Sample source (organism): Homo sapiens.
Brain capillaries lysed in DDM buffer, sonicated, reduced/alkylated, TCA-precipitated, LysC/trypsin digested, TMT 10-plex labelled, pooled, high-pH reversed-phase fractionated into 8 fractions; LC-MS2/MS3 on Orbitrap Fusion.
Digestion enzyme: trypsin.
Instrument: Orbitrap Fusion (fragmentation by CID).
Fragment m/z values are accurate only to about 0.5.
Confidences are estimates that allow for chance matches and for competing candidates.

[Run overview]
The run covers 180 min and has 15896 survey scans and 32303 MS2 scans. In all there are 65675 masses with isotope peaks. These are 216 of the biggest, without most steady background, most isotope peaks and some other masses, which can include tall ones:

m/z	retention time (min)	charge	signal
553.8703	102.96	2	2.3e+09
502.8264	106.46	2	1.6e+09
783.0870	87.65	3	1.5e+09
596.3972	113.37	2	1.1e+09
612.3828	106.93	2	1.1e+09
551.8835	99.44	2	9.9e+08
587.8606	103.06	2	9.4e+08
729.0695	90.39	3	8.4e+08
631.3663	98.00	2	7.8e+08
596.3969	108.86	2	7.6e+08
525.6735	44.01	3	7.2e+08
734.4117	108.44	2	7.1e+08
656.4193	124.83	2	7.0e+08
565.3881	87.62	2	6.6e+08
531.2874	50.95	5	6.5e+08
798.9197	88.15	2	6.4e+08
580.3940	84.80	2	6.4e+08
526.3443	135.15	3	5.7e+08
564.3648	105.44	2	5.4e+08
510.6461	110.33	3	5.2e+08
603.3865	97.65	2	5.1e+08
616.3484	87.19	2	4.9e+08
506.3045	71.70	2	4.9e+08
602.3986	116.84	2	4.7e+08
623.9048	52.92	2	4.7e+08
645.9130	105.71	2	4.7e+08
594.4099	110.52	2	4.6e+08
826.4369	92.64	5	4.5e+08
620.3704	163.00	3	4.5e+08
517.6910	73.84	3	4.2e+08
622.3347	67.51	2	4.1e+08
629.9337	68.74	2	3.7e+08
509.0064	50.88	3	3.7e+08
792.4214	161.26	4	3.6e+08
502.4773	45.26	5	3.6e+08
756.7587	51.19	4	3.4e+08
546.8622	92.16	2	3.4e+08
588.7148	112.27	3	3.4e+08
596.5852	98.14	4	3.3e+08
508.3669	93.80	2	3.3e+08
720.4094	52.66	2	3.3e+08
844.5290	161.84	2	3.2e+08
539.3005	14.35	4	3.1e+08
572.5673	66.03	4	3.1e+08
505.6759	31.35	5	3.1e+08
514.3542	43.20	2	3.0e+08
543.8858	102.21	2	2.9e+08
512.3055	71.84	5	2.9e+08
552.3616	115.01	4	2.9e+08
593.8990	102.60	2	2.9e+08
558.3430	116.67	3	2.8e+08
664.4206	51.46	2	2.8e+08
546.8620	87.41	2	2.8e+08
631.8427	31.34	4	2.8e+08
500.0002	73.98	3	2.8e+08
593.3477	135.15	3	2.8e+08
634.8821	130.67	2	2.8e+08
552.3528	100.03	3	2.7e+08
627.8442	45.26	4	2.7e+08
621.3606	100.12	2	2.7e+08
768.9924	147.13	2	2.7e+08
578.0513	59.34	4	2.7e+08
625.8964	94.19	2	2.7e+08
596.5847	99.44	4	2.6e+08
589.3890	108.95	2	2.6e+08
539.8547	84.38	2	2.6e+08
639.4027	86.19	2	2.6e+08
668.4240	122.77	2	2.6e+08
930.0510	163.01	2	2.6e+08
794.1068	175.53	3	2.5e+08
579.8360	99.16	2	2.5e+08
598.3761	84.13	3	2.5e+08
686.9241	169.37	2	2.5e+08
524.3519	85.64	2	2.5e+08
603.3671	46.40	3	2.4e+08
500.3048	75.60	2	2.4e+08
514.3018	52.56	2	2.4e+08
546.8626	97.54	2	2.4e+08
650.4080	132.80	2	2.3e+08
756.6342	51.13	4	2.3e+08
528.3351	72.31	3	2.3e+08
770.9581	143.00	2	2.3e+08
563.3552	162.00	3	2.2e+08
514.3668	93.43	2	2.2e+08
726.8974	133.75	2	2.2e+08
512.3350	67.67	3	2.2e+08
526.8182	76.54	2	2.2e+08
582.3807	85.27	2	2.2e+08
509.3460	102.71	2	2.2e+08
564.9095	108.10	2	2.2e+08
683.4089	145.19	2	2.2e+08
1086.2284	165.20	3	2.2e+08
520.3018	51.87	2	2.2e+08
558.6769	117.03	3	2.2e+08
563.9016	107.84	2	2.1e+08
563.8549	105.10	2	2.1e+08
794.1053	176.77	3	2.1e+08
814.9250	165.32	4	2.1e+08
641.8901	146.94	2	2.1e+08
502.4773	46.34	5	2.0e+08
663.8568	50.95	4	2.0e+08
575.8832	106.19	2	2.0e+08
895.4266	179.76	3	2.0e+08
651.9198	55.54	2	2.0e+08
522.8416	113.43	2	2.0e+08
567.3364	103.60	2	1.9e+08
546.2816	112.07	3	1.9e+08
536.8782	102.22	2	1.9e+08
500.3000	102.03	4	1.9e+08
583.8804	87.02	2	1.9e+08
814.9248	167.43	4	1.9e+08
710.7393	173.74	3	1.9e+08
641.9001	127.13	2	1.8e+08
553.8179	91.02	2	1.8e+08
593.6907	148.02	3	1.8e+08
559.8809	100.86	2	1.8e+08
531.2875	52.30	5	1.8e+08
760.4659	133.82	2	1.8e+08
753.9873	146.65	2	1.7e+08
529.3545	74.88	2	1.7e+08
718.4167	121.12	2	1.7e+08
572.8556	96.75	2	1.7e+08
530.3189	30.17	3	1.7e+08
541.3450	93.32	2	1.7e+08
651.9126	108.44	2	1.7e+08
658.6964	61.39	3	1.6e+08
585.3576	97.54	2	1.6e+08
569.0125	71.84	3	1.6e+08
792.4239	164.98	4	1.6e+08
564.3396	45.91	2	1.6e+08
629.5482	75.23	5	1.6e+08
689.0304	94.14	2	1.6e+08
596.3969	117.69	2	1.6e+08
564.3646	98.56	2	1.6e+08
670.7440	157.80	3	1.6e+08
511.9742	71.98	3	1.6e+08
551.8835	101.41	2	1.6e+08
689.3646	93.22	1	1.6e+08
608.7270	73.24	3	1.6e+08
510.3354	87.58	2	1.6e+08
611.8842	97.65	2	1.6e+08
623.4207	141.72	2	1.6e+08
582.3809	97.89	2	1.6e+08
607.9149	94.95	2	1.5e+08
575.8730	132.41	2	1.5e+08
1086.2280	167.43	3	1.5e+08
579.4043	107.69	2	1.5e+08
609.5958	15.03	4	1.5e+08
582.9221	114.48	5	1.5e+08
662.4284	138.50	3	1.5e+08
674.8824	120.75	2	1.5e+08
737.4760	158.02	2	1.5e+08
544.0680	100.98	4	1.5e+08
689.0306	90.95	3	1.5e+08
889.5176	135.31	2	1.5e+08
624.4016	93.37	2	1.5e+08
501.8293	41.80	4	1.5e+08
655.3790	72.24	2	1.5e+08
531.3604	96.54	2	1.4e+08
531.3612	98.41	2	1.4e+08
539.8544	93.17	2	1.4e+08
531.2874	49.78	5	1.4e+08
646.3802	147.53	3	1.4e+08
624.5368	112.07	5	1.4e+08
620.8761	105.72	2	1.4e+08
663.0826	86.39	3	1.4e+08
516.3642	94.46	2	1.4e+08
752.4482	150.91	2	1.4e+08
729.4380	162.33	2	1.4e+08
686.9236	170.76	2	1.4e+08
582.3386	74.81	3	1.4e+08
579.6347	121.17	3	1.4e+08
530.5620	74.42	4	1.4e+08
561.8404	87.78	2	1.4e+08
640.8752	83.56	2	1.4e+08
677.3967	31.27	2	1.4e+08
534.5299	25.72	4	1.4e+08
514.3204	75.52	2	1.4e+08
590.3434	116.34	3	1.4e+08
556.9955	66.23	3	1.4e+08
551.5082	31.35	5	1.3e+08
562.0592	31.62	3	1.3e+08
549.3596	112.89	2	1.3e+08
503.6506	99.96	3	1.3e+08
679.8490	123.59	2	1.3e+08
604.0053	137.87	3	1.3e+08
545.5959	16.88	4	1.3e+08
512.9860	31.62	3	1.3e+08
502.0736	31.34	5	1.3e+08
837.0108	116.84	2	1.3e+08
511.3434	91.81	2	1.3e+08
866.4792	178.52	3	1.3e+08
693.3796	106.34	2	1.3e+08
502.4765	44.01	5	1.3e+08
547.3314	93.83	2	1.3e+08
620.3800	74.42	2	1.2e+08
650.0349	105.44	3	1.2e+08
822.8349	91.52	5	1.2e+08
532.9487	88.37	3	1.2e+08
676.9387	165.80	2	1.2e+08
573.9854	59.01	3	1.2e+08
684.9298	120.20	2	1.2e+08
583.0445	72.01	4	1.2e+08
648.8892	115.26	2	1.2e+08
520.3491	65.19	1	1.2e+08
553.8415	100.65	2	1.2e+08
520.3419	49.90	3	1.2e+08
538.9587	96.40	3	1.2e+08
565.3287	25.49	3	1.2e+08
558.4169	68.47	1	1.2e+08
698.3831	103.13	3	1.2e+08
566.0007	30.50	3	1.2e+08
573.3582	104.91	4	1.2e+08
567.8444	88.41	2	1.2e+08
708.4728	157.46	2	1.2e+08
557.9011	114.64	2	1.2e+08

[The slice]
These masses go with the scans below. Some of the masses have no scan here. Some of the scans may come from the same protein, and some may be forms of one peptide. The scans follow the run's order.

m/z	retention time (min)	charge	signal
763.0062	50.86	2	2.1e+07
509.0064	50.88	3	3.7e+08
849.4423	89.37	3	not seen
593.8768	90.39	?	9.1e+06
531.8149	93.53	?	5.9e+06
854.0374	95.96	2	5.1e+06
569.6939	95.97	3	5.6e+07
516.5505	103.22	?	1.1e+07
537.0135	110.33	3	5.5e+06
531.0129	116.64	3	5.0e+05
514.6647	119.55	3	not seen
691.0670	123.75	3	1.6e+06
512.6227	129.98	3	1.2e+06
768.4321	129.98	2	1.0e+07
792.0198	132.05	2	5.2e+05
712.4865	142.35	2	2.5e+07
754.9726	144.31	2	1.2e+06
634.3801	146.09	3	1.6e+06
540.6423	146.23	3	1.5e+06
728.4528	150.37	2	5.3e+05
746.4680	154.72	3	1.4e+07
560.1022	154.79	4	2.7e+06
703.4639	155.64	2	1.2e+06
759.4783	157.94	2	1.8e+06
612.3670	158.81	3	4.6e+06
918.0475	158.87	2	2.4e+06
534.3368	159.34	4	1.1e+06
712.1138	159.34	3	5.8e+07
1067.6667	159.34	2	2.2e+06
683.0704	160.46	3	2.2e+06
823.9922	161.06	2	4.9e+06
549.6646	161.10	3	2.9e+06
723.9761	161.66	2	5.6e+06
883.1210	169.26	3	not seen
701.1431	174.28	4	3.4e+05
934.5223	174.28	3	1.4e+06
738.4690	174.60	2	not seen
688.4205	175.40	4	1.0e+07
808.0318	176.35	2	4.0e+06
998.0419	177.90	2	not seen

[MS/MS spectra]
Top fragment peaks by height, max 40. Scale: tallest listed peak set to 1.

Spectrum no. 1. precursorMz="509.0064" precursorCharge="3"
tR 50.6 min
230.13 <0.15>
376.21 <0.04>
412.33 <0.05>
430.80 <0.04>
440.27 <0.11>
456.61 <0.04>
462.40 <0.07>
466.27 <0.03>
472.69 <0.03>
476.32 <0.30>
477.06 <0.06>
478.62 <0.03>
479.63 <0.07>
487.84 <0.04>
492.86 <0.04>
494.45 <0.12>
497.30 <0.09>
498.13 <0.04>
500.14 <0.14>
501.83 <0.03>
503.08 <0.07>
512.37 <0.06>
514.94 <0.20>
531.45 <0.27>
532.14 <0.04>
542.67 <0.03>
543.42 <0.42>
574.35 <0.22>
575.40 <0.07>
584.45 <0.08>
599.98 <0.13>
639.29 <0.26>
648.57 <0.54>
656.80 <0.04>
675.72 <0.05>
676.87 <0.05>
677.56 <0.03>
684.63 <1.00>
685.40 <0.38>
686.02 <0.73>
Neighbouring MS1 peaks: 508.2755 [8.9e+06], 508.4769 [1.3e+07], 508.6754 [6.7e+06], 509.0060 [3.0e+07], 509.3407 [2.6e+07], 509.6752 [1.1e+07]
Likeliest peptide: (tmt)-PIGPK(tmt)PTK(tmt)
P(correct): 99%
Ion assignments: 376.21 [y1], 412.33 [a2], 440.27 [b2], 466.27 [y4²⁺], 476.32 [b5²⁺], 497.30 [b3], 498.13 [b3 M+1], 514.94 [y5²⁺], 543.42 [y6²⁺], 574.35 [y3], 599.98 [y7²⁺]

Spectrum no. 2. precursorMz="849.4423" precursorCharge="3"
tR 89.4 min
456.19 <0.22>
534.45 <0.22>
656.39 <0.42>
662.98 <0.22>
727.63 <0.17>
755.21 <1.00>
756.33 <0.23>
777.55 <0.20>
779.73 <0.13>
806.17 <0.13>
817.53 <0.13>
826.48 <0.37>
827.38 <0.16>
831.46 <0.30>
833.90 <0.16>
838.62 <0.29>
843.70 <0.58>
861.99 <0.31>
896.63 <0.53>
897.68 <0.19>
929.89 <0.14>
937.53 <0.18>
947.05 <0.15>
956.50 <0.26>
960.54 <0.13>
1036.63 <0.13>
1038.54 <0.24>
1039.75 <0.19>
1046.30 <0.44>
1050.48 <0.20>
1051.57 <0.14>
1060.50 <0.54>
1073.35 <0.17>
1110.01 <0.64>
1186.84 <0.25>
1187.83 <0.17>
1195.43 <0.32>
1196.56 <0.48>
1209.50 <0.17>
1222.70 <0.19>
Likeliest peptide: (tmt)-VVNGGVPWPSPC(cam)PSPSSRPPSR
P(correct): 90%
Ion assignments: 456.19 [y4], 534.45 [y10²⁺], 656.39 [b5], 662.98 [y12²⁺], 755.21 [y14²⁺], 843.70 [parent-H2O³⁺], 896.63 [y16²⁺], 1038.54 [b8], 1046.30 [b18²⁺], 1050.48 [y10-NH3], 1051.57 [y10-NH3 M+1], 1060.50 [y20²⁺], 1110.01 [y21²⁺], 1186.84 [b21²⁺], 1209.50 [y11-H2O], 1222.70 [b10]

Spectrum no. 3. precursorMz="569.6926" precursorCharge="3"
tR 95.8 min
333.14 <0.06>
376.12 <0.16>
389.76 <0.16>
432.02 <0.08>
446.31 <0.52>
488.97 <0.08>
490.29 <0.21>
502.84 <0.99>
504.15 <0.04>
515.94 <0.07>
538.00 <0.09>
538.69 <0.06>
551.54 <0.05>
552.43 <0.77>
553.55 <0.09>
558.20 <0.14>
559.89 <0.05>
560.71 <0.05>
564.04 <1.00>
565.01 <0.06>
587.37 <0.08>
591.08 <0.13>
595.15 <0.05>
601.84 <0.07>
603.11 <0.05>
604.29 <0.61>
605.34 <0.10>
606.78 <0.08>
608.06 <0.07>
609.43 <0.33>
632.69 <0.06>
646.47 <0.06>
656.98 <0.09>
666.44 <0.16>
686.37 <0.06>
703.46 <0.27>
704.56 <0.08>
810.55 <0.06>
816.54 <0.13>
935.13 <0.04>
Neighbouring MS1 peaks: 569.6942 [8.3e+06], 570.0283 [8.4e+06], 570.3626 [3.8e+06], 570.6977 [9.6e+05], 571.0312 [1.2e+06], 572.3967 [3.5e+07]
Likeliest peptide: (tmt)-NLHALILVNNK(tmt)
P(correct): 99%
Ion assignments: 333.14 [b4²⁺], 376.12 [y1], 389.76 [b5²⁺], 446.31 [b6²⁺], 490.29 [y2], 502.84 [b7²⁺], 552.43 [b8²⁺], 564.04 [parent-H2O³⁺], 587.37 [y3-NH3], 604.29 [y3], 605.34 [y3 M+1], 609.43 [b9²⁺], 666.44 [b10²⁺], 686.37 [y4-NH3], 703.46 [y4], 704.56 [y4 M+1], 816.54 [y5]

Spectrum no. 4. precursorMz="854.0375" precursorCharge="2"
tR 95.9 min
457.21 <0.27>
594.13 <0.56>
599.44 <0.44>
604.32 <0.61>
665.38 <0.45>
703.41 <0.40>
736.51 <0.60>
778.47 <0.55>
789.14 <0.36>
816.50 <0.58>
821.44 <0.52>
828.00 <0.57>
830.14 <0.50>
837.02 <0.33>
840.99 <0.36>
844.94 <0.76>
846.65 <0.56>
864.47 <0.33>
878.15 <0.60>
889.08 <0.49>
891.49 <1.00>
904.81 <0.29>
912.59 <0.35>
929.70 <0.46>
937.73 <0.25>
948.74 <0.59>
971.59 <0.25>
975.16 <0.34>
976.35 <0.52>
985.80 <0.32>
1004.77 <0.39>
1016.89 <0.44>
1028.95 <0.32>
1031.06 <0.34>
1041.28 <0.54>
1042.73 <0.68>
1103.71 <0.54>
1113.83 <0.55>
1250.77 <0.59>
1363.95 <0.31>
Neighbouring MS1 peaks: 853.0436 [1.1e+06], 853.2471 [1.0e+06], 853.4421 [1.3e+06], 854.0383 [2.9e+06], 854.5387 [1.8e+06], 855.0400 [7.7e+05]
Same neutral mass as scan 3, at another charge and at about the same time. Shared peaks include that scan's y3, y4 and y5.
Likeliest peptide: (tmt)-NLHALILVNNK(tmt)
P(correct): 99%
Ion assignments: 457.21 [b2], 604.32 [y3], 665.38 [b4], 703.41 [y4], 778.47 [b5], 816.50 [y5], 844.94 [parent-H2O²⁺], 891.49 [b6], 929.70 [y6], 1004.77 [b7], 1042.73 [y7], 1103.71 [b8], 1113.83 [y8], 1250.77 [y9], 1363.95 [y10]

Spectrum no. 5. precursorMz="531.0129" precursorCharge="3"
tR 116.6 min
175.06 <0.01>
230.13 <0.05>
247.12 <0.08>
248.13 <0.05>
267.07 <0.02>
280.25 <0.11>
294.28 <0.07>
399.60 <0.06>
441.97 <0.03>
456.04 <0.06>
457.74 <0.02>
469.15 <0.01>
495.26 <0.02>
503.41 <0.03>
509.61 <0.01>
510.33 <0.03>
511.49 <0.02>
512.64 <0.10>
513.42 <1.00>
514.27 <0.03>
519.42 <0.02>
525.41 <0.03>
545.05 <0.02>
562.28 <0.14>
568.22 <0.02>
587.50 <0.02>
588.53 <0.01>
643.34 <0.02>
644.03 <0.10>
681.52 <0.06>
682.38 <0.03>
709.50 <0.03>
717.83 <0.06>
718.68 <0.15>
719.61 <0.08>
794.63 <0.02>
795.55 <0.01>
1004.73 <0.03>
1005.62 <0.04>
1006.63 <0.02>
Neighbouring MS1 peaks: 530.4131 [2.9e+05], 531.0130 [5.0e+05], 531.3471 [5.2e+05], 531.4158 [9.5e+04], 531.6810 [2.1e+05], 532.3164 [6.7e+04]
Likeliest peptide: (tmt)-K(tmt)PLILVYMR
P(correct): 99%
Ion assignments: 294.28 [b1²⁺], 399.60 [b3²⁺], 456.04 [b4²⁺], 512.64 [b5²⁺], 562.28 [b6²⁺], 681.52 [y5], 1004.73 [y8]

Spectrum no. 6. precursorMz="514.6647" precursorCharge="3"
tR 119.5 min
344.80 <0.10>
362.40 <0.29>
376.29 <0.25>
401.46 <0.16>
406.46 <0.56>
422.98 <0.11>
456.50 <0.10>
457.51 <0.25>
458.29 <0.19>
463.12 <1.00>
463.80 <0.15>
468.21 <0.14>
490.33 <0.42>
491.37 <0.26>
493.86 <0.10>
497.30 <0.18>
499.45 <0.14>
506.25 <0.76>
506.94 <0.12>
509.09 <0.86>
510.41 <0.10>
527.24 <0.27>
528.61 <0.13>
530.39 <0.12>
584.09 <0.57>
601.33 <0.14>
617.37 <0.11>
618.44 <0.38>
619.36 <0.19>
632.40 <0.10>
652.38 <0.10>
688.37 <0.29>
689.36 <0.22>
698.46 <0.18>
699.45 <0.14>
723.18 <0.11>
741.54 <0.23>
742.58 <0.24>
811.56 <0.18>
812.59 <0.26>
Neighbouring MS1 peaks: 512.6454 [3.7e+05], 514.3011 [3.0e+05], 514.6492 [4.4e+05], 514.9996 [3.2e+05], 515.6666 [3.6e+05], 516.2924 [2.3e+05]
Likeliest peptide: (tmt)-GQIVAILQNK(tmt)
P(correct): 99%
Ion assignments: 376.29 [y1], 406.46 [b6²⁺], 422.98 [y5²⁺], 463.12 [b7²⁺], 490.33 [y2], 584.09 [b9²⁺], 601.33 [y3-NH3], 618.44 [y3], 619.36 [y3 M+1], 698.46 [b5], 811.56 [b6]

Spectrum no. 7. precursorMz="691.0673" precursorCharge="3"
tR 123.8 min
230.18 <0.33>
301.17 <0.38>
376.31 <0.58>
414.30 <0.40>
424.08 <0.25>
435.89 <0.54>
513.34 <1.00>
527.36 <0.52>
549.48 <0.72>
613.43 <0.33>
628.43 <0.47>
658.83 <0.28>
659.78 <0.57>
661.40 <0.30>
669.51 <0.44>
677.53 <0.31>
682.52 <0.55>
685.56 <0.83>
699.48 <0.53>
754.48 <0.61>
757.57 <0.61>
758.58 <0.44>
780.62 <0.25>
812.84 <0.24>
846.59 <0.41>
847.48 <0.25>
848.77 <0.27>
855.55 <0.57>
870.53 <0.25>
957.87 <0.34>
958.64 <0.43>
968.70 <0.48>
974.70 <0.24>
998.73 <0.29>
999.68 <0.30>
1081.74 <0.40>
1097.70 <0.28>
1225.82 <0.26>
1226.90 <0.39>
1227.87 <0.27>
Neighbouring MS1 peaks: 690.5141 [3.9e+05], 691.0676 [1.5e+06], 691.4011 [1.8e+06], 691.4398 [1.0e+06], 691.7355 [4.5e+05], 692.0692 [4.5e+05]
Likeliest peptide: (tmt)-AALGTNLQVQFWHK(tmt)
P(correct): 99%
Ion assignments: 301.17 [b1], 376.31 [y1], 424.08 [y4²⁺], 435.89 [b7²⁺], 513.34 [y2], 549.48 [b9²⁺], 613.43 [b10²⁺], 699.48 [y3], 757.57 [b6], 846.59 [y4], 847.48 [y4 M+1], 848.77 [b13²⁺], 870.53 [b7], 974.70 [y5], 998.73 [b8], 1097.70 [b9], 1225.82 [b10]

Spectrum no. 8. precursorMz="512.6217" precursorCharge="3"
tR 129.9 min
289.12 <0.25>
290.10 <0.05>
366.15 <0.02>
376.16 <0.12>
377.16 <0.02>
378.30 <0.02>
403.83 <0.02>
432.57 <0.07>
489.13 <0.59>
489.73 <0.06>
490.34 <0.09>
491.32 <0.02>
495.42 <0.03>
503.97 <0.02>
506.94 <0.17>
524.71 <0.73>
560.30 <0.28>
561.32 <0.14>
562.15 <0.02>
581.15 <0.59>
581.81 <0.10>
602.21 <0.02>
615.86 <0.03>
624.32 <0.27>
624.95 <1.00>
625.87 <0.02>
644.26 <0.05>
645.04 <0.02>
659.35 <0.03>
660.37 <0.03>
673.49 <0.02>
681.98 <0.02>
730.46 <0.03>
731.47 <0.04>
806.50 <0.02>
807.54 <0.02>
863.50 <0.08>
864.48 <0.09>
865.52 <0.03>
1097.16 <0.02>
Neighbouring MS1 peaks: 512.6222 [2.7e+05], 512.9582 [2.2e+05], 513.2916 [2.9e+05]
Likeliest peptide: (tmt)-APGFGFGIAISGGR
P(correct): 99%
Ion assignments: 289.12 [y3], 366.15 [y8²⁺], 376.16 [y4], 377.16 [y4 M+1], 489.13 [y5 or b8²⁺], 506.94 [parent-H2O³⁺], 524.71 [b9²⁺], 560.30 [y6], 561.32 [y6 M+1], 581.15 [b10²⁺], 624.32 [b11²⁺], 659.35 [b5], 673.49 [y7], 730.46 [y8], 863.50 [b7]

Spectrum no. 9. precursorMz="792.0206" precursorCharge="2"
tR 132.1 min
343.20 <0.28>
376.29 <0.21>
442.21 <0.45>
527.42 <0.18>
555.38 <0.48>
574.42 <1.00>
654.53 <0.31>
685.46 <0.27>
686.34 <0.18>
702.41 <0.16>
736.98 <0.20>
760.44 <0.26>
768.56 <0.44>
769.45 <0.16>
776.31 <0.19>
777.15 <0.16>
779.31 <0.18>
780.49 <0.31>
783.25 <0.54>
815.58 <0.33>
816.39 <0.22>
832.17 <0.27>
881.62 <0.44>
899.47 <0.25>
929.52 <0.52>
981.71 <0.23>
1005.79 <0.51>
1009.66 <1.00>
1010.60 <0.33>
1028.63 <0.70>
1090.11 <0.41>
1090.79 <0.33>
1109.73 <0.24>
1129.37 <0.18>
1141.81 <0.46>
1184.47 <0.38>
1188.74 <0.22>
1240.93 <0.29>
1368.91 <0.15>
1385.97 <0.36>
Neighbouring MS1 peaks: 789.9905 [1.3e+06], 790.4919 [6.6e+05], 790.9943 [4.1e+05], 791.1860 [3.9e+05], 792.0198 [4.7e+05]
Likeliest peptide: (tmt)-LVIVNLQPTK(tmt)
P(correct): 99%
Ion assignments: 343.20 [b1], 376.29 [y1], 442.21 [b2], 527.42 [a3], 555.38 [b3], 574.42 [y3], 654.53 [b4], 685.46 [y4-NH3], 702.41 [y4], 768.56 [b5], 769.45 [b5 M+1], 783.25 [parent-H2O²⁺], 815.58 [y5], 816.39 [y5 M+1], 881.62 [b6], 929.52 [y6], 981.71 [a7], 1009.66 [b7], 1010.60 [b7 M+1], 1028.63 [y7], 1141.81 [y8], 1240.93 [y9]

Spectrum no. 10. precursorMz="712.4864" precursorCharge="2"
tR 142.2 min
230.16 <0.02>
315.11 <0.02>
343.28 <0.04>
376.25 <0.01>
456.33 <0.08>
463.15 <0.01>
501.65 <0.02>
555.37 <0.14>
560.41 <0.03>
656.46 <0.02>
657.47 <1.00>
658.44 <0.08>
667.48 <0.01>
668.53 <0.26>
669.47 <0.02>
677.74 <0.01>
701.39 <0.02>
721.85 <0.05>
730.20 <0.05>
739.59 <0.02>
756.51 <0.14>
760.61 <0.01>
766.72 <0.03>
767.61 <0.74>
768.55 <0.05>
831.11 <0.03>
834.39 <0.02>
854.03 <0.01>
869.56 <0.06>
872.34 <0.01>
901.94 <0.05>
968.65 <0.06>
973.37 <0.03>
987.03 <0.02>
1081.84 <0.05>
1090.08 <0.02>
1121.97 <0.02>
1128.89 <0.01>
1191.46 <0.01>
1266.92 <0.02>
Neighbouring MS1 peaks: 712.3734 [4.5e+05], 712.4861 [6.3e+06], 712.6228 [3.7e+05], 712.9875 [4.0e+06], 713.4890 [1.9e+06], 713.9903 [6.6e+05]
Likeliest peptide: (tmt)-LIVLVPPSK(tmt)
P(correct): 90%
Next best: (tmt)-LLVLVPPSK(tmt) [10%]
Mass alone cannot separate the I and L versions.
Ion assignments, assuming the first: 343.28 [b1], 376.25 [y1], 456.33 [b2], 555.37 [b3], 560.41 [y3], 657.47 [y4], 658.44 [y4 M+1], 668.53 [b4], 669.47 [b4 M+1], 756.51 [y5], 767.61 [b5], 768.55 [b5 M+1], 869.56 [y6], 968.65 [y7], 1081.84 [y8]

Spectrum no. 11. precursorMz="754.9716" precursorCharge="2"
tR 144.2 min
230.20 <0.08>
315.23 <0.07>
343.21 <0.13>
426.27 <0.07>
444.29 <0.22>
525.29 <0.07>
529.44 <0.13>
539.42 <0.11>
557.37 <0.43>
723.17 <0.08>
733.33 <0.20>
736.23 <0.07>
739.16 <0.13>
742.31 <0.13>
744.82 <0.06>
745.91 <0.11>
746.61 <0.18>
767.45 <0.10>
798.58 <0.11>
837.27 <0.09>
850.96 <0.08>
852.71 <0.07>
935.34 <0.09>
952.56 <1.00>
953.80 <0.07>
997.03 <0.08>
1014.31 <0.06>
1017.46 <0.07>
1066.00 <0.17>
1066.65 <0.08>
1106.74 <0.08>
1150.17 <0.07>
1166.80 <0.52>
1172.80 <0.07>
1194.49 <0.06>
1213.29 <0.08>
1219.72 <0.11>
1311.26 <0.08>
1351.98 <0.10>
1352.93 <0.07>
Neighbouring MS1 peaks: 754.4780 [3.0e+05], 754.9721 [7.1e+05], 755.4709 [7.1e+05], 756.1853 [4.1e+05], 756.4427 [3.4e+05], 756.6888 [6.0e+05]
Likeliest peptide: (tmt)-ITIPLPNAALTR
P(correct): 90%
Ion assignments: 315.23 [a1], 343.21 [b1], 426.27 [b2-H2O], 444.29 [b2], 529.44 [a3], 539.42 [b3-H2O], 557.37 [b3], 742.31 [y7], 745.91 [parent-H2O²⁺], 767.45 [b5], 952.56 [y9], 1166.80 [y11]

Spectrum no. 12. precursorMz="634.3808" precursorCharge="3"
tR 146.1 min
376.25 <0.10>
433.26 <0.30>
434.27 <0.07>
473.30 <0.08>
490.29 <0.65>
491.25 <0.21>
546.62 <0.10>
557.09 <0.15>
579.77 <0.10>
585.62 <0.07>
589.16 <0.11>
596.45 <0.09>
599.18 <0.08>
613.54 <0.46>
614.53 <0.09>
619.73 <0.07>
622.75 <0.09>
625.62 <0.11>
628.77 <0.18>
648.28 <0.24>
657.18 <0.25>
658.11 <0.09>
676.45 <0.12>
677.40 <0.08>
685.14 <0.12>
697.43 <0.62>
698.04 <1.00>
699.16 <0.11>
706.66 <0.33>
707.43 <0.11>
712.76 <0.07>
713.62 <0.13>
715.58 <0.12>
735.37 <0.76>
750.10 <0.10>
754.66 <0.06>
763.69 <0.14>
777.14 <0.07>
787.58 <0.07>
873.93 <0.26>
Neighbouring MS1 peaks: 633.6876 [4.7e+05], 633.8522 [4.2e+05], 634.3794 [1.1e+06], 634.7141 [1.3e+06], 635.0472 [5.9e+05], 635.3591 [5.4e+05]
Likeliest peptide: (tmt)-YEHVLGALLSVGGK(tmt)
P(correct): 99%
Ion assignments: 376.25 [y1], 433.26 [y2], 434.27 [y2 M+1], 473.30 [y3-NH3], 490.29 [y3], 491.25 [y3 M+1], 557.09 [b8²⁺], 613.54 [b9²⁺], 657.18 [b10²⁺], 676.45 [y5], 697.43 [b11-H2O²⁺], 706.66 [b11²⁺], 735.37 [b12²⁺], 763.69 [b13²⁺]

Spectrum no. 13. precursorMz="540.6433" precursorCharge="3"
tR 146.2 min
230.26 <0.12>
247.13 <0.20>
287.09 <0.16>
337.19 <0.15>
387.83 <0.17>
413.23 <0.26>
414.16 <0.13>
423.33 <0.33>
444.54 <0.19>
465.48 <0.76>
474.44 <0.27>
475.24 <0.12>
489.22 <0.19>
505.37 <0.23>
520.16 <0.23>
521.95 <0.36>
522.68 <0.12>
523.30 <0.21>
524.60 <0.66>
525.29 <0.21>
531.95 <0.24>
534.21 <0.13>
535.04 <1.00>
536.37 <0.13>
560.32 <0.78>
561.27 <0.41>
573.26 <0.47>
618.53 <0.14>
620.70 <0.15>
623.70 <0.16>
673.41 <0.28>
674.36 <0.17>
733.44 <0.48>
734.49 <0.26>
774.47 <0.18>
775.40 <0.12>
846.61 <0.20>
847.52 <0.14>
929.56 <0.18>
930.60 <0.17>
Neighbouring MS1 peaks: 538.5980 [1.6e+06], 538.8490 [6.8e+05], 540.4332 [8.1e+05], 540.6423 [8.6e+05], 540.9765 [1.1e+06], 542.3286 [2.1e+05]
Likeliest peptide: (tmt)-QFLDLTLFTHR
P(correct): 99%
Ion assignments: 337.19 [y5²⁺], 387.83 [y6²⁺], 413.23 [y3], 444.54 [y7²⁺], 465.48 [b6-H2O²⁺], 474.44 [b6²⁺], 505.37 [b2], 521.95 [b7-H2O²⁺], 535.04 [parent-H2O³⁺], 560.32 [y4], 618.53 [b3], 673.41 [y5], 733.44 [b4], 734.49 [b4 M+1], 774.47 [y6], 846.61 [b5], 929.56 [b6-H2O]

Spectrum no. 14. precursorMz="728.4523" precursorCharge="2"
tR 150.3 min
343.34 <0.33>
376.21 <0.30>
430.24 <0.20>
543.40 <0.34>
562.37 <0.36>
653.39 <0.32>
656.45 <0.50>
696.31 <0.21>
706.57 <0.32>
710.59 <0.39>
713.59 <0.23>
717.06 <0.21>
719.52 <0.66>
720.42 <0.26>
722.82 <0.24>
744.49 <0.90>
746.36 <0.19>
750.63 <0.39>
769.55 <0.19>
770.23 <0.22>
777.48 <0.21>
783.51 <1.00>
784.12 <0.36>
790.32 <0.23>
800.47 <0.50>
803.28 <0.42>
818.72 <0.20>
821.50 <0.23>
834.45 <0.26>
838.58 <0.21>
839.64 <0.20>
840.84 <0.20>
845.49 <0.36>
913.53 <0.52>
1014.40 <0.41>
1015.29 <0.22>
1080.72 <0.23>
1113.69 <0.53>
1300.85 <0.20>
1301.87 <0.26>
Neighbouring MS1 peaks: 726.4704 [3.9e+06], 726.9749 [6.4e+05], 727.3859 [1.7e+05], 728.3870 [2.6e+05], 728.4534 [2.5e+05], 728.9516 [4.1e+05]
Likeliest peptide: (tmt)-ISLLFYNK(tmt)
P(correct): 99%
Ion assignments: 343.34 [b1], 376.21 [y1], 430.24 [b2], 543.40 [b3], 653.39 [y3], 656.45 [b4], 719.52 [parent-H2O²⁺], 800.47 [y4], 913.53 [y5], 1080.72 [b7], 1113.69 [y7]

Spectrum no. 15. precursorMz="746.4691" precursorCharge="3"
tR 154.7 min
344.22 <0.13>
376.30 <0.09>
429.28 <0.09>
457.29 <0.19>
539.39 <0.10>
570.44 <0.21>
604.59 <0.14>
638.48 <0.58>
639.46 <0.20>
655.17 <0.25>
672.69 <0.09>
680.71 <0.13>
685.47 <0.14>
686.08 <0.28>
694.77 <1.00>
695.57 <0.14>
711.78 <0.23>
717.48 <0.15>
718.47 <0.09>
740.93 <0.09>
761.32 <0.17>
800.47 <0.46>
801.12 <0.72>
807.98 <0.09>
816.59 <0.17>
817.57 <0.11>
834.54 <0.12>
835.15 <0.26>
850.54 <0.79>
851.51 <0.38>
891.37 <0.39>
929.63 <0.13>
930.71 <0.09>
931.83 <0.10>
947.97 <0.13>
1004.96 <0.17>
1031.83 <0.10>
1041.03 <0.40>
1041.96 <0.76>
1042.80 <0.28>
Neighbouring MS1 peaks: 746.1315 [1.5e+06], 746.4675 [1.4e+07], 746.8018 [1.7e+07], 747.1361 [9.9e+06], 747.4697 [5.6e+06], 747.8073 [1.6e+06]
Likeliest peptide: (tmt)-NILFVITK(tmt)PDVYK(tmt)
P(correct): 99%
Ion assignments: 344.22 [b1], 376.30 [y1], 429.28 [a2], 457.29 [b2], 539.39 [y2], 570.44 [b3], 604.59 [y6²⁺], 638.48 [y3], 639.46 [y3 M+1], 655.17 [y7²⁺], 685.47 [b8-H2O²⁺], 694.77 [b8²⁺], 711.78 [y8²⁺], 717.48 [b4], 718.47 [b4 M+1], 761.32 [y9²⁺], 800.47 [b10²⁺], 816.59 [b5], 817.57 [b5 M+1], 834.54 [y10²⁺], 850.54 [y5], 851.51 [y5 M+1], 891.37 [y11²⁺], 929.63 [b6], 930.71 [b6 M+1], 931.83 [b12²⁺], 947.97 [y12²⁺]

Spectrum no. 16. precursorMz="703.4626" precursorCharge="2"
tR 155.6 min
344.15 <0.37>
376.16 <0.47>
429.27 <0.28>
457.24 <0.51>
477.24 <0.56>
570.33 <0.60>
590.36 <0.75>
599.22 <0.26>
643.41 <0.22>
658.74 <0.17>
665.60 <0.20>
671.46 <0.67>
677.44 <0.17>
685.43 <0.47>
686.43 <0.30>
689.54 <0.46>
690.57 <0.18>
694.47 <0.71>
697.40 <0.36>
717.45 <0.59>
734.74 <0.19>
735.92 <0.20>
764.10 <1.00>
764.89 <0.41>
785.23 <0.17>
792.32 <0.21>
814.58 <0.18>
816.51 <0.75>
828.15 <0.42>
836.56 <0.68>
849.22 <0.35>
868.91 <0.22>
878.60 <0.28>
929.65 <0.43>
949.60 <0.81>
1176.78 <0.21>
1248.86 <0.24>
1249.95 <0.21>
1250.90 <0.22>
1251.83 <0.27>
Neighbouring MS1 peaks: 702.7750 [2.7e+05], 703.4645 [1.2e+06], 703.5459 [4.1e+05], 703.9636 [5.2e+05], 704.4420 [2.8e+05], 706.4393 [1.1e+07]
Compared with scan 15, this peptide measures about 831.47 Da lighter. The peaks in common include that scan's b1, b2, b3, b4, b5, b6 and y1.
Likeliest peptide: (tmt)-NILFVITK(tmt)
P(correct): 99%
Ion assignments: 344.15 [b1], 376.16 [y1], 429.27 [a2], 457.24 [b2], 477.24 [y2], 570.33 [b3], 590.36 [y3], 689.54 [y4], 690.57 [y4 M+1], 694.47 [parent-H2O²⁺], 717.45 [b4], 816.51 [b5], 836.56 [y5], 929.65 [b6], 949.60 [y6]

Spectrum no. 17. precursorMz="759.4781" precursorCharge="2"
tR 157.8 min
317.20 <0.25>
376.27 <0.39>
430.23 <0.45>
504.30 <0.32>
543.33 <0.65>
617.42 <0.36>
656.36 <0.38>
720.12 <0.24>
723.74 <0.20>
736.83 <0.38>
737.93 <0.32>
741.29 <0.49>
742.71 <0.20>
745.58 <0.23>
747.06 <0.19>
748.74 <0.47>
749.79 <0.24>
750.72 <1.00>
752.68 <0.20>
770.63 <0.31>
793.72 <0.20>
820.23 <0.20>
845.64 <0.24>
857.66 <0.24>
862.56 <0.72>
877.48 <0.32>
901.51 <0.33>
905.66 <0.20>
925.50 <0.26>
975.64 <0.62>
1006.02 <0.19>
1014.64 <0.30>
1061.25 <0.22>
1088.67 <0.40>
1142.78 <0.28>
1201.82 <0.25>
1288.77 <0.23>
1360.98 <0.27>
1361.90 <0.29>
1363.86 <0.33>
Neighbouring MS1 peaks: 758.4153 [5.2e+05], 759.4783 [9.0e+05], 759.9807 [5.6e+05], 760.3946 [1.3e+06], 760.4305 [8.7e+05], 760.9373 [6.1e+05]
Likeliest peptide: (tmt)-SLLLNMLQK(tmt)
P(correct): 99%
Ion assignments: 317.20 [b1], 376.27 [y1], 430.23 [b2], 504.30 [y2], 543.33 [b3], 617.42 [y3], 656.36 [b4], 750.72 [parent-H2O²⁺], 770.63 [b5], 862.56 [y5], 901.51 [b6], 975.64 [y6], 1014.64 [b7], 1088.67 [y7], 1142.78 [b8], 1201.82 [y8]

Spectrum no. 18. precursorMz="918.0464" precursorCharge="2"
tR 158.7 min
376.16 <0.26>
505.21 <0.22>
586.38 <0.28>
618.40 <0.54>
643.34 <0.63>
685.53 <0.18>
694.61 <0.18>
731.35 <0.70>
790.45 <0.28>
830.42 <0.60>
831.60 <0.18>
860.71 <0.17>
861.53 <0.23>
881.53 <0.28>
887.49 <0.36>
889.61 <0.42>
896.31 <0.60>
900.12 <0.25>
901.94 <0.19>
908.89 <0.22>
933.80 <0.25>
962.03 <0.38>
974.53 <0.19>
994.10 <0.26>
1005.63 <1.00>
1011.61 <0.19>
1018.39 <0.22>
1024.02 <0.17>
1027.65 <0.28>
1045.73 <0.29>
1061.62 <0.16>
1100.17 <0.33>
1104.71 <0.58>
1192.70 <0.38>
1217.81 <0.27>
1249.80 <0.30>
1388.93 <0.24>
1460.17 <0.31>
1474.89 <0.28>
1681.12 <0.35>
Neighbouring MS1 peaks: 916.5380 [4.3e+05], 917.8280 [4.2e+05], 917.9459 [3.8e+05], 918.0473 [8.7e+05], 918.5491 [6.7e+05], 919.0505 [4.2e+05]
Likeliest peptide: (tmt)-MSGLIVGSAFGPIK(tmt)
P(correct): 99%
Ion assignments: 376.16 [y1], 505.21 [b3], 586.38 [y3], 618.40 [b4], 643.34 [y4], 685.53 [y12-H2O²⁺], 694.61 [y12²⁺], 731.35 [b5], 790.45 [y5], 830.42 [b6], 831.60 [b6 M+1], 861.53 [y6], 887.49 [b7], 908.89 [parent-H2O²⁺], 974.53 [b8], 1005.63 [y8], 1027.65 [b9-H2O], 1045.73 [b9], 1104.71 [y9], 1192.70 [b10], 1217.81 [y10], 1249.80 [b11], 1474.89 [y13]

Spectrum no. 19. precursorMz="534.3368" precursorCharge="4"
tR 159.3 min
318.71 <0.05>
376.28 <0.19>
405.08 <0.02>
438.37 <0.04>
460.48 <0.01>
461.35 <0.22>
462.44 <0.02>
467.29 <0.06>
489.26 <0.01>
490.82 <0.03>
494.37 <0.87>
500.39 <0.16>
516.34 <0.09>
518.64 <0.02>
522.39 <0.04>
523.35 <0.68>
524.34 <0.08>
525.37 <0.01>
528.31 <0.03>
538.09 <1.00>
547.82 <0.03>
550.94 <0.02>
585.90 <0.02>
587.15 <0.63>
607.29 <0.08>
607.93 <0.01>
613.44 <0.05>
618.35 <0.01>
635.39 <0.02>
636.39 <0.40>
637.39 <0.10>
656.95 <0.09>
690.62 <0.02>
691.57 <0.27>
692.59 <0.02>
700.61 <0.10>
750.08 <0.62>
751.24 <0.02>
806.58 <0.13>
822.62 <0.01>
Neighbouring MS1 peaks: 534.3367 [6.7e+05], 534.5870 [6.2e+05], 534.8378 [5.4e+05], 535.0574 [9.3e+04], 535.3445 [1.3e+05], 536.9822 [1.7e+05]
Likeliest peptide: (tmt)-FGK(tmt)PDPIVSVIFK(tmt)
P(correct): 99%
Ion assignments: 318.71 [y3²⁺], 376.28 [y1], 461.35 [y6²⁺], 523.35 [y2], 524.34 [y2 M+1], 550.94 [b6²⁺], 587.15 [y12³⁺], 607.29 [b7²⁺], 636.39 [y3], 637.39 [y3 M+1], 656.95 [b8²⁺], 691.57 [b9-H2O²⁺], 700.61 [b9²⁺], 750.08 [b10²⁺], 806.58 [b11²⁺]

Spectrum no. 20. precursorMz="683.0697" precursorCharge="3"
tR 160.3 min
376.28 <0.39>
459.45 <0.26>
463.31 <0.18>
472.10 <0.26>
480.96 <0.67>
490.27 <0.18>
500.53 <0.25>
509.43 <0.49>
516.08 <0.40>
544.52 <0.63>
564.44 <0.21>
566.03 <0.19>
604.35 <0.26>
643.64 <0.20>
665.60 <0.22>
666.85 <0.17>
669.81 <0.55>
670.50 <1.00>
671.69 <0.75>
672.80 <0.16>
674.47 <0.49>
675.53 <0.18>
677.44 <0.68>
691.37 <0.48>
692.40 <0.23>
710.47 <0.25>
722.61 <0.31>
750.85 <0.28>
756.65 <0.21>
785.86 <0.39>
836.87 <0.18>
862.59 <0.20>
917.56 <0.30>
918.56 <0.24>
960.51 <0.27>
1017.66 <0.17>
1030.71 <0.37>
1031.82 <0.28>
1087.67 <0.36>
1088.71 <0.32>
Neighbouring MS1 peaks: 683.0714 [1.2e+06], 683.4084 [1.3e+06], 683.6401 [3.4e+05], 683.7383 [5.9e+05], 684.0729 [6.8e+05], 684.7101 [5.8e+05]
Likeliest peptide: (tmt)-LFNSLLLGPTASNNK(tmt)
P(correct): 99%
Ion assignments: 376.28 [y1], 459.45 [b6²⁺], 480.96 [y7²⁺], 490.27 [y2 or b2], 509.43 [y8²⁺], 516.08 [b7²⁺], 544.52 [b8²⁺], 566.03 [y9²⁺], 604.35 [y3 or b3], 643.64 [b10²⁺], 677.44 [parent-H2O³⁺], 691.37 [y4 or b4], 722.61 [b12²⁺ or y12²⁺], 836.87 [b14²⁺], 917.56 [b6], 960.51 [y7], 1017.66 [y8], 1030.71 [b7], 1031.82 [b7 M+1], 1087.67 [b8], 1088.71 [b8 M+1]

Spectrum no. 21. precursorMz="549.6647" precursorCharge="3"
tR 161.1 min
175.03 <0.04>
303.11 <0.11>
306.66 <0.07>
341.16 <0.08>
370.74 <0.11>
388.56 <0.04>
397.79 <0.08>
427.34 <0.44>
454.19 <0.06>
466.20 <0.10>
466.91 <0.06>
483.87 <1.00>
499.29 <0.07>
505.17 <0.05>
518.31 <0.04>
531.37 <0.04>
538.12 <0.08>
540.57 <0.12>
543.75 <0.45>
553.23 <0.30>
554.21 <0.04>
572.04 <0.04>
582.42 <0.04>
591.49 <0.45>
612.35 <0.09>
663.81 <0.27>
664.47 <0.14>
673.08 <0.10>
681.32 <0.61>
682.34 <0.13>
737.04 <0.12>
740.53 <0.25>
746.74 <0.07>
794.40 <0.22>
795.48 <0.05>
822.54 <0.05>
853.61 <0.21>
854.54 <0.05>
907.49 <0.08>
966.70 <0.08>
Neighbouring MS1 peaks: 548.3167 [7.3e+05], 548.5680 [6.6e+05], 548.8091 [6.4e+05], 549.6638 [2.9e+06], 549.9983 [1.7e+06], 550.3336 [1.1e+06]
Likeliest peptide: (tmt)-GLVLQLIQSYQR
P(correct): 99%
Ion assignments: 175.03 [y1], 303.11 [y2], 306.66 [b4²⁺], 341.16 [y5²⁺], 370.74 [b5²⁺], 397.79 [y6²⁺], 427.34 [b6²⁺], 454.19 [y7²⁺], 466.20 [y3], 483.87 [b7²⁺], 499.29 [b3], 518.31 [y8²⁺], 543.75 [parent-H2O³⁺], 553.23 [y4], 554.21 [y4 M+1], 582.42 [b9-H2O²⁺], 591.49 [b9²⁺], 612.35 [b4], 663.81 [b10-H2O²⁺], 673.08 [b10²⁺], 681.32 [y5], 682.34 [y5 M+1], 737.04 [b11²⁺], 740.53 [b5], 794.40 [y6], 795.48 [y6 M+1], 853.61 [b6], 854.54 [b6 M+1], 907.49 [y7], 966.70 [b7]

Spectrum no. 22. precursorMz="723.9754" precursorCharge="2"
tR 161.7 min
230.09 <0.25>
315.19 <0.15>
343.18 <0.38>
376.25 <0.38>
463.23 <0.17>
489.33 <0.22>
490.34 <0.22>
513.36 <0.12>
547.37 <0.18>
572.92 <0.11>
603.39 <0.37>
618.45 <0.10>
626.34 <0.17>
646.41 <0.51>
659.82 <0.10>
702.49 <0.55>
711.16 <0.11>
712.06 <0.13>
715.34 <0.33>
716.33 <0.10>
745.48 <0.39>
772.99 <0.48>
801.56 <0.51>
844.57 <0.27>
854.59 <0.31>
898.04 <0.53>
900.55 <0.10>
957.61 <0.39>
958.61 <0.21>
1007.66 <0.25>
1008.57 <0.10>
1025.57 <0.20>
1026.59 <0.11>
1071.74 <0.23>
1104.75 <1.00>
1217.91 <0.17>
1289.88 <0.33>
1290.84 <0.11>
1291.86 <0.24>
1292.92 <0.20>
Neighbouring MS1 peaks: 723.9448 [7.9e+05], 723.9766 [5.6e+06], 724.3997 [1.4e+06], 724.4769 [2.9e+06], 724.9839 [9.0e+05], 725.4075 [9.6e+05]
Likeliest peptide: (tmt)-LGFVVGRLK(tmt)
P(correct): 90%
Ion assignments: 315.19 [a1], 343.18 [b1], 376.25 [y1], 489.33 [y2], 547.37 [b3], 618.45 [a4], 646.41 [b4], 702.49 [y4], 715.34 [parent-H2O²⁺], 745.48 [b5], 801.56 [y5], 900.55 [y6], 958.61 [b7], 1071.74 [b8], 1104.75 [y8]

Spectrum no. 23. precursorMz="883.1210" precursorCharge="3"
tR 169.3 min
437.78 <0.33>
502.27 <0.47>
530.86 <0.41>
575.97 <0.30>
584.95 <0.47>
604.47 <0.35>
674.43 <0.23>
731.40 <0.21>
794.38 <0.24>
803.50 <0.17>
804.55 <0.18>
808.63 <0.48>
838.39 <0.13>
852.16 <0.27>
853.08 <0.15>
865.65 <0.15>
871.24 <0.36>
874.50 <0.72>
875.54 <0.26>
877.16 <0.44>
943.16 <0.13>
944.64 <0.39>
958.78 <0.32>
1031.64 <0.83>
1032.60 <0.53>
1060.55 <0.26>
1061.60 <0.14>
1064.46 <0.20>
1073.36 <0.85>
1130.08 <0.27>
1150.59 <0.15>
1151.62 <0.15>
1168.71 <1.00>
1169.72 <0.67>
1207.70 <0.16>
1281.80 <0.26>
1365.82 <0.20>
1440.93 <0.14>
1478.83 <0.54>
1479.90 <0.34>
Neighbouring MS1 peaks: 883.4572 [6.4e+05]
Likeliest peptide: (tmt)-DSATAQAWFSAIHSNVNDLLTR selected as M+1
P(correct): 90%
Ion assignments: 502.27 [y4], 584.95 [y10²⁺], 604.47 [b4], 674.43 [b11-H2O²⁺], 731.40 [y6], 794.38 [y14²⁺], 803.50 [b6], 808.63 [b13²⁺], 852.16 [b14²⁺], 874.50 [b7], 875.54 [b7 M+1], 877.16 [parent-H2O³⁺], 944.64 [y8], 958.78 [b16²⁺], 1031.64 [y9], 1032.60 [y9 M+1], 1060.55 [b8], 1061.60 [b8 M+1], 1073.36 [b18²⁺], 1150.59 [y10-H2O], 1151.62 [y21²⁺ or y10-NH3], 1168.71 [y10], 1169.72 [y10 M+1], 1207.70 [b9], 1281.80 [y11], 1365.82 [b11], 1478.83 [b12], 1479.90 [b12 M+1]

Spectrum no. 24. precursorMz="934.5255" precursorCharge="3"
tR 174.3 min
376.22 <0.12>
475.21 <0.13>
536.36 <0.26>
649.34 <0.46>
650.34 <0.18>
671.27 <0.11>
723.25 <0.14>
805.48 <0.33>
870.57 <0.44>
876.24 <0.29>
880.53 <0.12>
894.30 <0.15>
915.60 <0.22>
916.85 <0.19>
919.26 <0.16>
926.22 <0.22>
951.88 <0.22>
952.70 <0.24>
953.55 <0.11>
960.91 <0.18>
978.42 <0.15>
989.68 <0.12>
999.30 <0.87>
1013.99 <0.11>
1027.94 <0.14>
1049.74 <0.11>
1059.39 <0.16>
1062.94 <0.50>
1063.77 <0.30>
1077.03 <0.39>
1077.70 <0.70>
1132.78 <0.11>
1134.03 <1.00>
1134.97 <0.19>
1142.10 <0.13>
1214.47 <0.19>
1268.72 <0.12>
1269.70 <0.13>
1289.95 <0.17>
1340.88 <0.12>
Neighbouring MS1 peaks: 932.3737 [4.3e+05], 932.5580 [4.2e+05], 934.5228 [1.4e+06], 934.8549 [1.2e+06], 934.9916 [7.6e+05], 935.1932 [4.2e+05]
Likeliest peptide: (tmt)-HLVGLTVIPDSTAGC(cam)VFGVIC(cam)K(tmt)
P(correct): 90%
Ion assignments: 376.22 [y1], 536.36 [y2], 649.34 [y3], 650.34 [y3 M+1], 723.25 [b12-H2O²⁺], 805.48 [y5], 870.57 [y14²⁺], 876.24 [b15²⁺], 952.70 [y6], 953.55 [y6 M+1], 999.30 [b17²⁺], 1027.94 [b18²⁺], 1062.94 [b8], 1063.77 [b8 M+1], 1077.03 [b19²⁺], 1134.03 [b20²⁺], 1268.72 [y9]

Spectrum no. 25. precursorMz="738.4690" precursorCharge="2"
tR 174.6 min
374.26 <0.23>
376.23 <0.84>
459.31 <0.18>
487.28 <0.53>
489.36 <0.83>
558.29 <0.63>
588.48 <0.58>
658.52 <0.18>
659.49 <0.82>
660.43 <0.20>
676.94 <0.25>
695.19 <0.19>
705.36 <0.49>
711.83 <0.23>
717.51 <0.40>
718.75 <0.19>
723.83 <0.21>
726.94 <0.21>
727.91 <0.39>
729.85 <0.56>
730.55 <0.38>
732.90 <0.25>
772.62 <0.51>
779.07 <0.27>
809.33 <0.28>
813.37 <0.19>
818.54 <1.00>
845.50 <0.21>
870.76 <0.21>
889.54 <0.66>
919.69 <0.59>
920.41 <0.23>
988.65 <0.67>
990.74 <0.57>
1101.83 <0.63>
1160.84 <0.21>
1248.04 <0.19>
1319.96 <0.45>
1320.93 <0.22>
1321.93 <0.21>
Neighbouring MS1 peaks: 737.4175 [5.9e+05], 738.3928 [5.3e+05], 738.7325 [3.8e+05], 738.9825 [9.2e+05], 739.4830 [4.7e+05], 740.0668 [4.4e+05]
Likeliest peptide: unknown

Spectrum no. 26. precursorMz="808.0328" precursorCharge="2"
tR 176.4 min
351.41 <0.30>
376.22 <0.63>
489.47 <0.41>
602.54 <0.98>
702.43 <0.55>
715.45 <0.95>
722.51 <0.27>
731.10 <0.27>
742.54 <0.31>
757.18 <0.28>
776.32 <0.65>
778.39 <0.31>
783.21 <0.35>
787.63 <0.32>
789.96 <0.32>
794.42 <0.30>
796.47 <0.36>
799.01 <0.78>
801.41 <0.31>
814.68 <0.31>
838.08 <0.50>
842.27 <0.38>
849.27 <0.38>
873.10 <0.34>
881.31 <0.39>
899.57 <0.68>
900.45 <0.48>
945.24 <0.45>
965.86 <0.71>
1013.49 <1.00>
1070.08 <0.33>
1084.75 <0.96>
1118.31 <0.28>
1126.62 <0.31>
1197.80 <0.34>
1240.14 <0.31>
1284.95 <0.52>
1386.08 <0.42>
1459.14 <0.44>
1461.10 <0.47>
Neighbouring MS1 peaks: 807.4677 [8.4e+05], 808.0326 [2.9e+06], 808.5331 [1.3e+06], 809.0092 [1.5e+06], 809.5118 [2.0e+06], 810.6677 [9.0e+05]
Likeliest peptide: (tmt)-TSLGNVVLLLK(tmt)
P(correct): 99%
Ion assignments: 376.22 [y1], 489.47 [y2], 602.54 [y3], 702.43 [b5], 715.45 [y4], 799.01 [parent-H2O²⁺], 801.41 [b6], 814.68 [y5], 1013.49 [b8], 1084.75 [y8], 1126.62 [b9], 1197.80 [y9], 1284.95 [y10]

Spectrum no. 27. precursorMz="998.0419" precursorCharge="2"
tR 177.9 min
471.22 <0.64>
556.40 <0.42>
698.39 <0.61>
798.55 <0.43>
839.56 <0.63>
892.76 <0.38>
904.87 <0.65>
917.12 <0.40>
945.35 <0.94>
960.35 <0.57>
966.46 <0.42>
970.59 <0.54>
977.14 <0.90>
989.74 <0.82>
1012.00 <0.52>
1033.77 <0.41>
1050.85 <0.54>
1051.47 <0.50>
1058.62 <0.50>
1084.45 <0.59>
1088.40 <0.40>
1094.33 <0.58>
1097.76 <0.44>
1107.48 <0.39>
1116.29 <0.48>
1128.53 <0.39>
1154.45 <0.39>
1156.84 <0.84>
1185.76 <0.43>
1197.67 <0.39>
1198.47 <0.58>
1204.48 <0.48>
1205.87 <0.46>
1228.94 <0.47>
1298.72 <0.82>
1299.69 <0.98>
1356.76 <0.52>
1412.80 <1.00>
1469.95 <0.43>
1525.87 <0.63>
Likeliest peptide: (tmt)-LQLLTFSAMC(cam)QNLAR
P(correct): 90%
Ion assignments: 471.22 [b2], 556.40 [a3], 798.55 [b5], 1197.67 [y10], 1298.72 [y11]

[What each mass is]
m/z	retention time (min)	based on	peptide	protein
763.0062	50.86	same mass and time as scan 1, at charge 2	(tmt)-PIGPK(tmt)PTK(tmt)	SLC16A1
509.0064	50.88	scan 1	(tmt)-PIGPK(tmt)PTK(tmt)	SLC16A1
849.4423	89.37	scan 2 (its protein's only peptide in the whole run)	(tmt)-VVNGGVPWPSPC(cam)PSPSSRPPSR	ATXN2 (rests on one peptide)
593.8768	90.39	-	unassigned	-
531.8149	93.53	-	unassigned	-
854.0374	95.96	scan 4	(tmt)-NLHALILVNNK(tmt)	DCN
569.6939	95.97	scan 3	(tmt)-NLHALILVNNK(tmt)	DCN
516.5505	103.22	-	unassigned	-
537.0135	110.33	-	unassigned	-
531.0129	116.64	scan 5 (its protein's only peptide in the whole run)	(tmt)-K(tmt)PLILVYMR	OTUD6B (rests on one peptide)
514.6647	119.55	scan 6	(tmt)-GQIVAILQNK(tmt)	ARHGEF37
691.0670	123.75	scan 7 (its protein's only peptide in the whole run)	(tmt)-AALGTNLQVQFWHK(tmt)	DNASE2 (rests on one peptide)
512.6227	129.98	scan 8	(tmt)-APGFGFGIAISGGR	TJP1
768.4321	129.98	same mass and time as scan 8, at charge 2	(tmt)-APGFGFGIAISGGR	TJP1
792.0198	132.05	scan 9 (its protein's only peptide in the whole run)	(tmt)-LVIVNLQPTK(tmt)	SIRT6 (rests on one peptide)
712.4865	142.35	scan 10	(tmt)-LIVLVPPSK(tmt)	F11R (or a close relative)
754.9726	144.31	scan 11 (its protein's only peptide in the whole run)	(tmt)-ITIPLPNAALTR	RELN (rests on one peptide)
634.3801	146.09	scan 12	(tmt)-YEHVLGALLSVGGK(tmt)	PIK3C2A
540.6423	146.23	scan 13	(tmt)-QFLDLTLFTHR	SLC16A1
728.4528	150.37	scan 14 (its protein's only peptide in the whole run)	(tmt)-ISLLFYNK(tmt)	ADCY2 (rests on one peptide)
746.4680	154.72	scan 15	(tmt)-NILFVITK(tmt)PDVYK(tmt)	NACA (or a close relative)
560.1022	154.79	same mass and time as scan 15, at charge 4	(tmt)-NILFVITK(tmt)PDVYK(tmt)	NACA (or a close relative)
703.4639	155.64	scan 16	(tmt)-NILFVITK(tmt)	NACA (or a close relative)
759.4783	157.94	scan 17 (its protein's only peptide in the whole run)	(tmt)-SLLLNMLQK(tmt)	CTIF (rests on one peptide)
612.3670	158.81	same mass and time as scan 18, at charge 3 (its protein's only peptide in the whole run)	(tmt)-MSGLIVGSAFGPIK(tmt)	GTF3C4 (rests on one peptide)
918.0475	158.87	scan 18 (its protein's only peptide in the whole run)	(tmt)-MSGLIVGSAFGPIK(tmt)	GTF3C4 (rests on one peptide)
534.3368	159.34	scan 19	(tmt)-FGK(tmt)PDPIVSVIFK(tmt)	MYOF
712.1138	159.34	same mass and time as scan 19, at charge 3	(tmt)-FGK(tmt)PDPIVSVIFK(tmt)	MYOF
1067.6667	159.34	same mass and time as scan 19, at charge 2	(tmt)-FGK(tmt)PDPIVSVIFK(tmt)	MYOF
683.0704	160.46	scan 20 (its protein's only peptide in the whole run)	(tmt)-LFNSLLLGPTASNNK(tmt)	KDM3B (rests on one peptide)
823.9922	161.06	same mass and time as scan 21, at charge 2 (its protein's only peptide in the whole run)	(tmt)-GLVLQLIQSYQR	SENP3 (rests on one peptide)
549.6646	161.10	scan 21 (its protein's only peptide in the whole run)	(tmt)-GLVLQLIQSYQR	SENP3 (rests on one peptide)
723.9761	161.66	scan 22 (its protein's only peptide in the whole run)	(tmt)-LGFVVGRLK(tmt)	MTO1 (rests on one peptide)
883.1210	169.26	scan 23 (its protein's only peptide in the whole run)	(tmt)-DSATAQAWFSAIHSNVNDLLTR selected as M+1	SNTB1 (rests on one peptide)
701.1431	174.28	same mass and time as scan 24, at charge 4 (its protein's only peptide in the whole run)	(tmt)-HLVGLTVIPDSTAGC(cam)VFGVIC(cam)K(tmt)	TEX10 (rests on one peptide)
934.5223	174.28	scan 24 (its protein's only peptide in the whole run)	(tmt)-HLVGLTVIPDSTAGC(cam)VFGVIC(cam)K(tmt)	TEX10 (rests on one peptide)
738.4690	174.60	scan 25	unassigned	-
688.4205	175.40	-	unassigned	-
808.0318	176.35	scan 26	(tmt)-TSLGNVVLLLK(tmt)	DHX16
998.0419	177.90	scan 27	(tmt)-LQLLTFSAMC(cam)QNLAR	PIK3C2A

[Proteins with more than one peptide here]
- Scans 1 and 13: 2 peptides of Monocarboxylate transporter 1 (SLC16A1, P53985). These scans cover residues 197-204 and 251-261 of its 500 residues.
- Scans 12 and 27: 2 peptides of Phosphatidylinositol 4-phosphate 3-kinase C2 domain-containing subunit alpha (PIK3C2A, O00443). These scans cover residues 505-519 and 1027-1040 of its 1686 residues.
- Scans 15 and 16: 2 peptides of Nascent polypeptide-associated complex subunit alpha (NACA, Q13765). These scans cover residues 101-113 of its 215 residues. Each could also come from a close relative.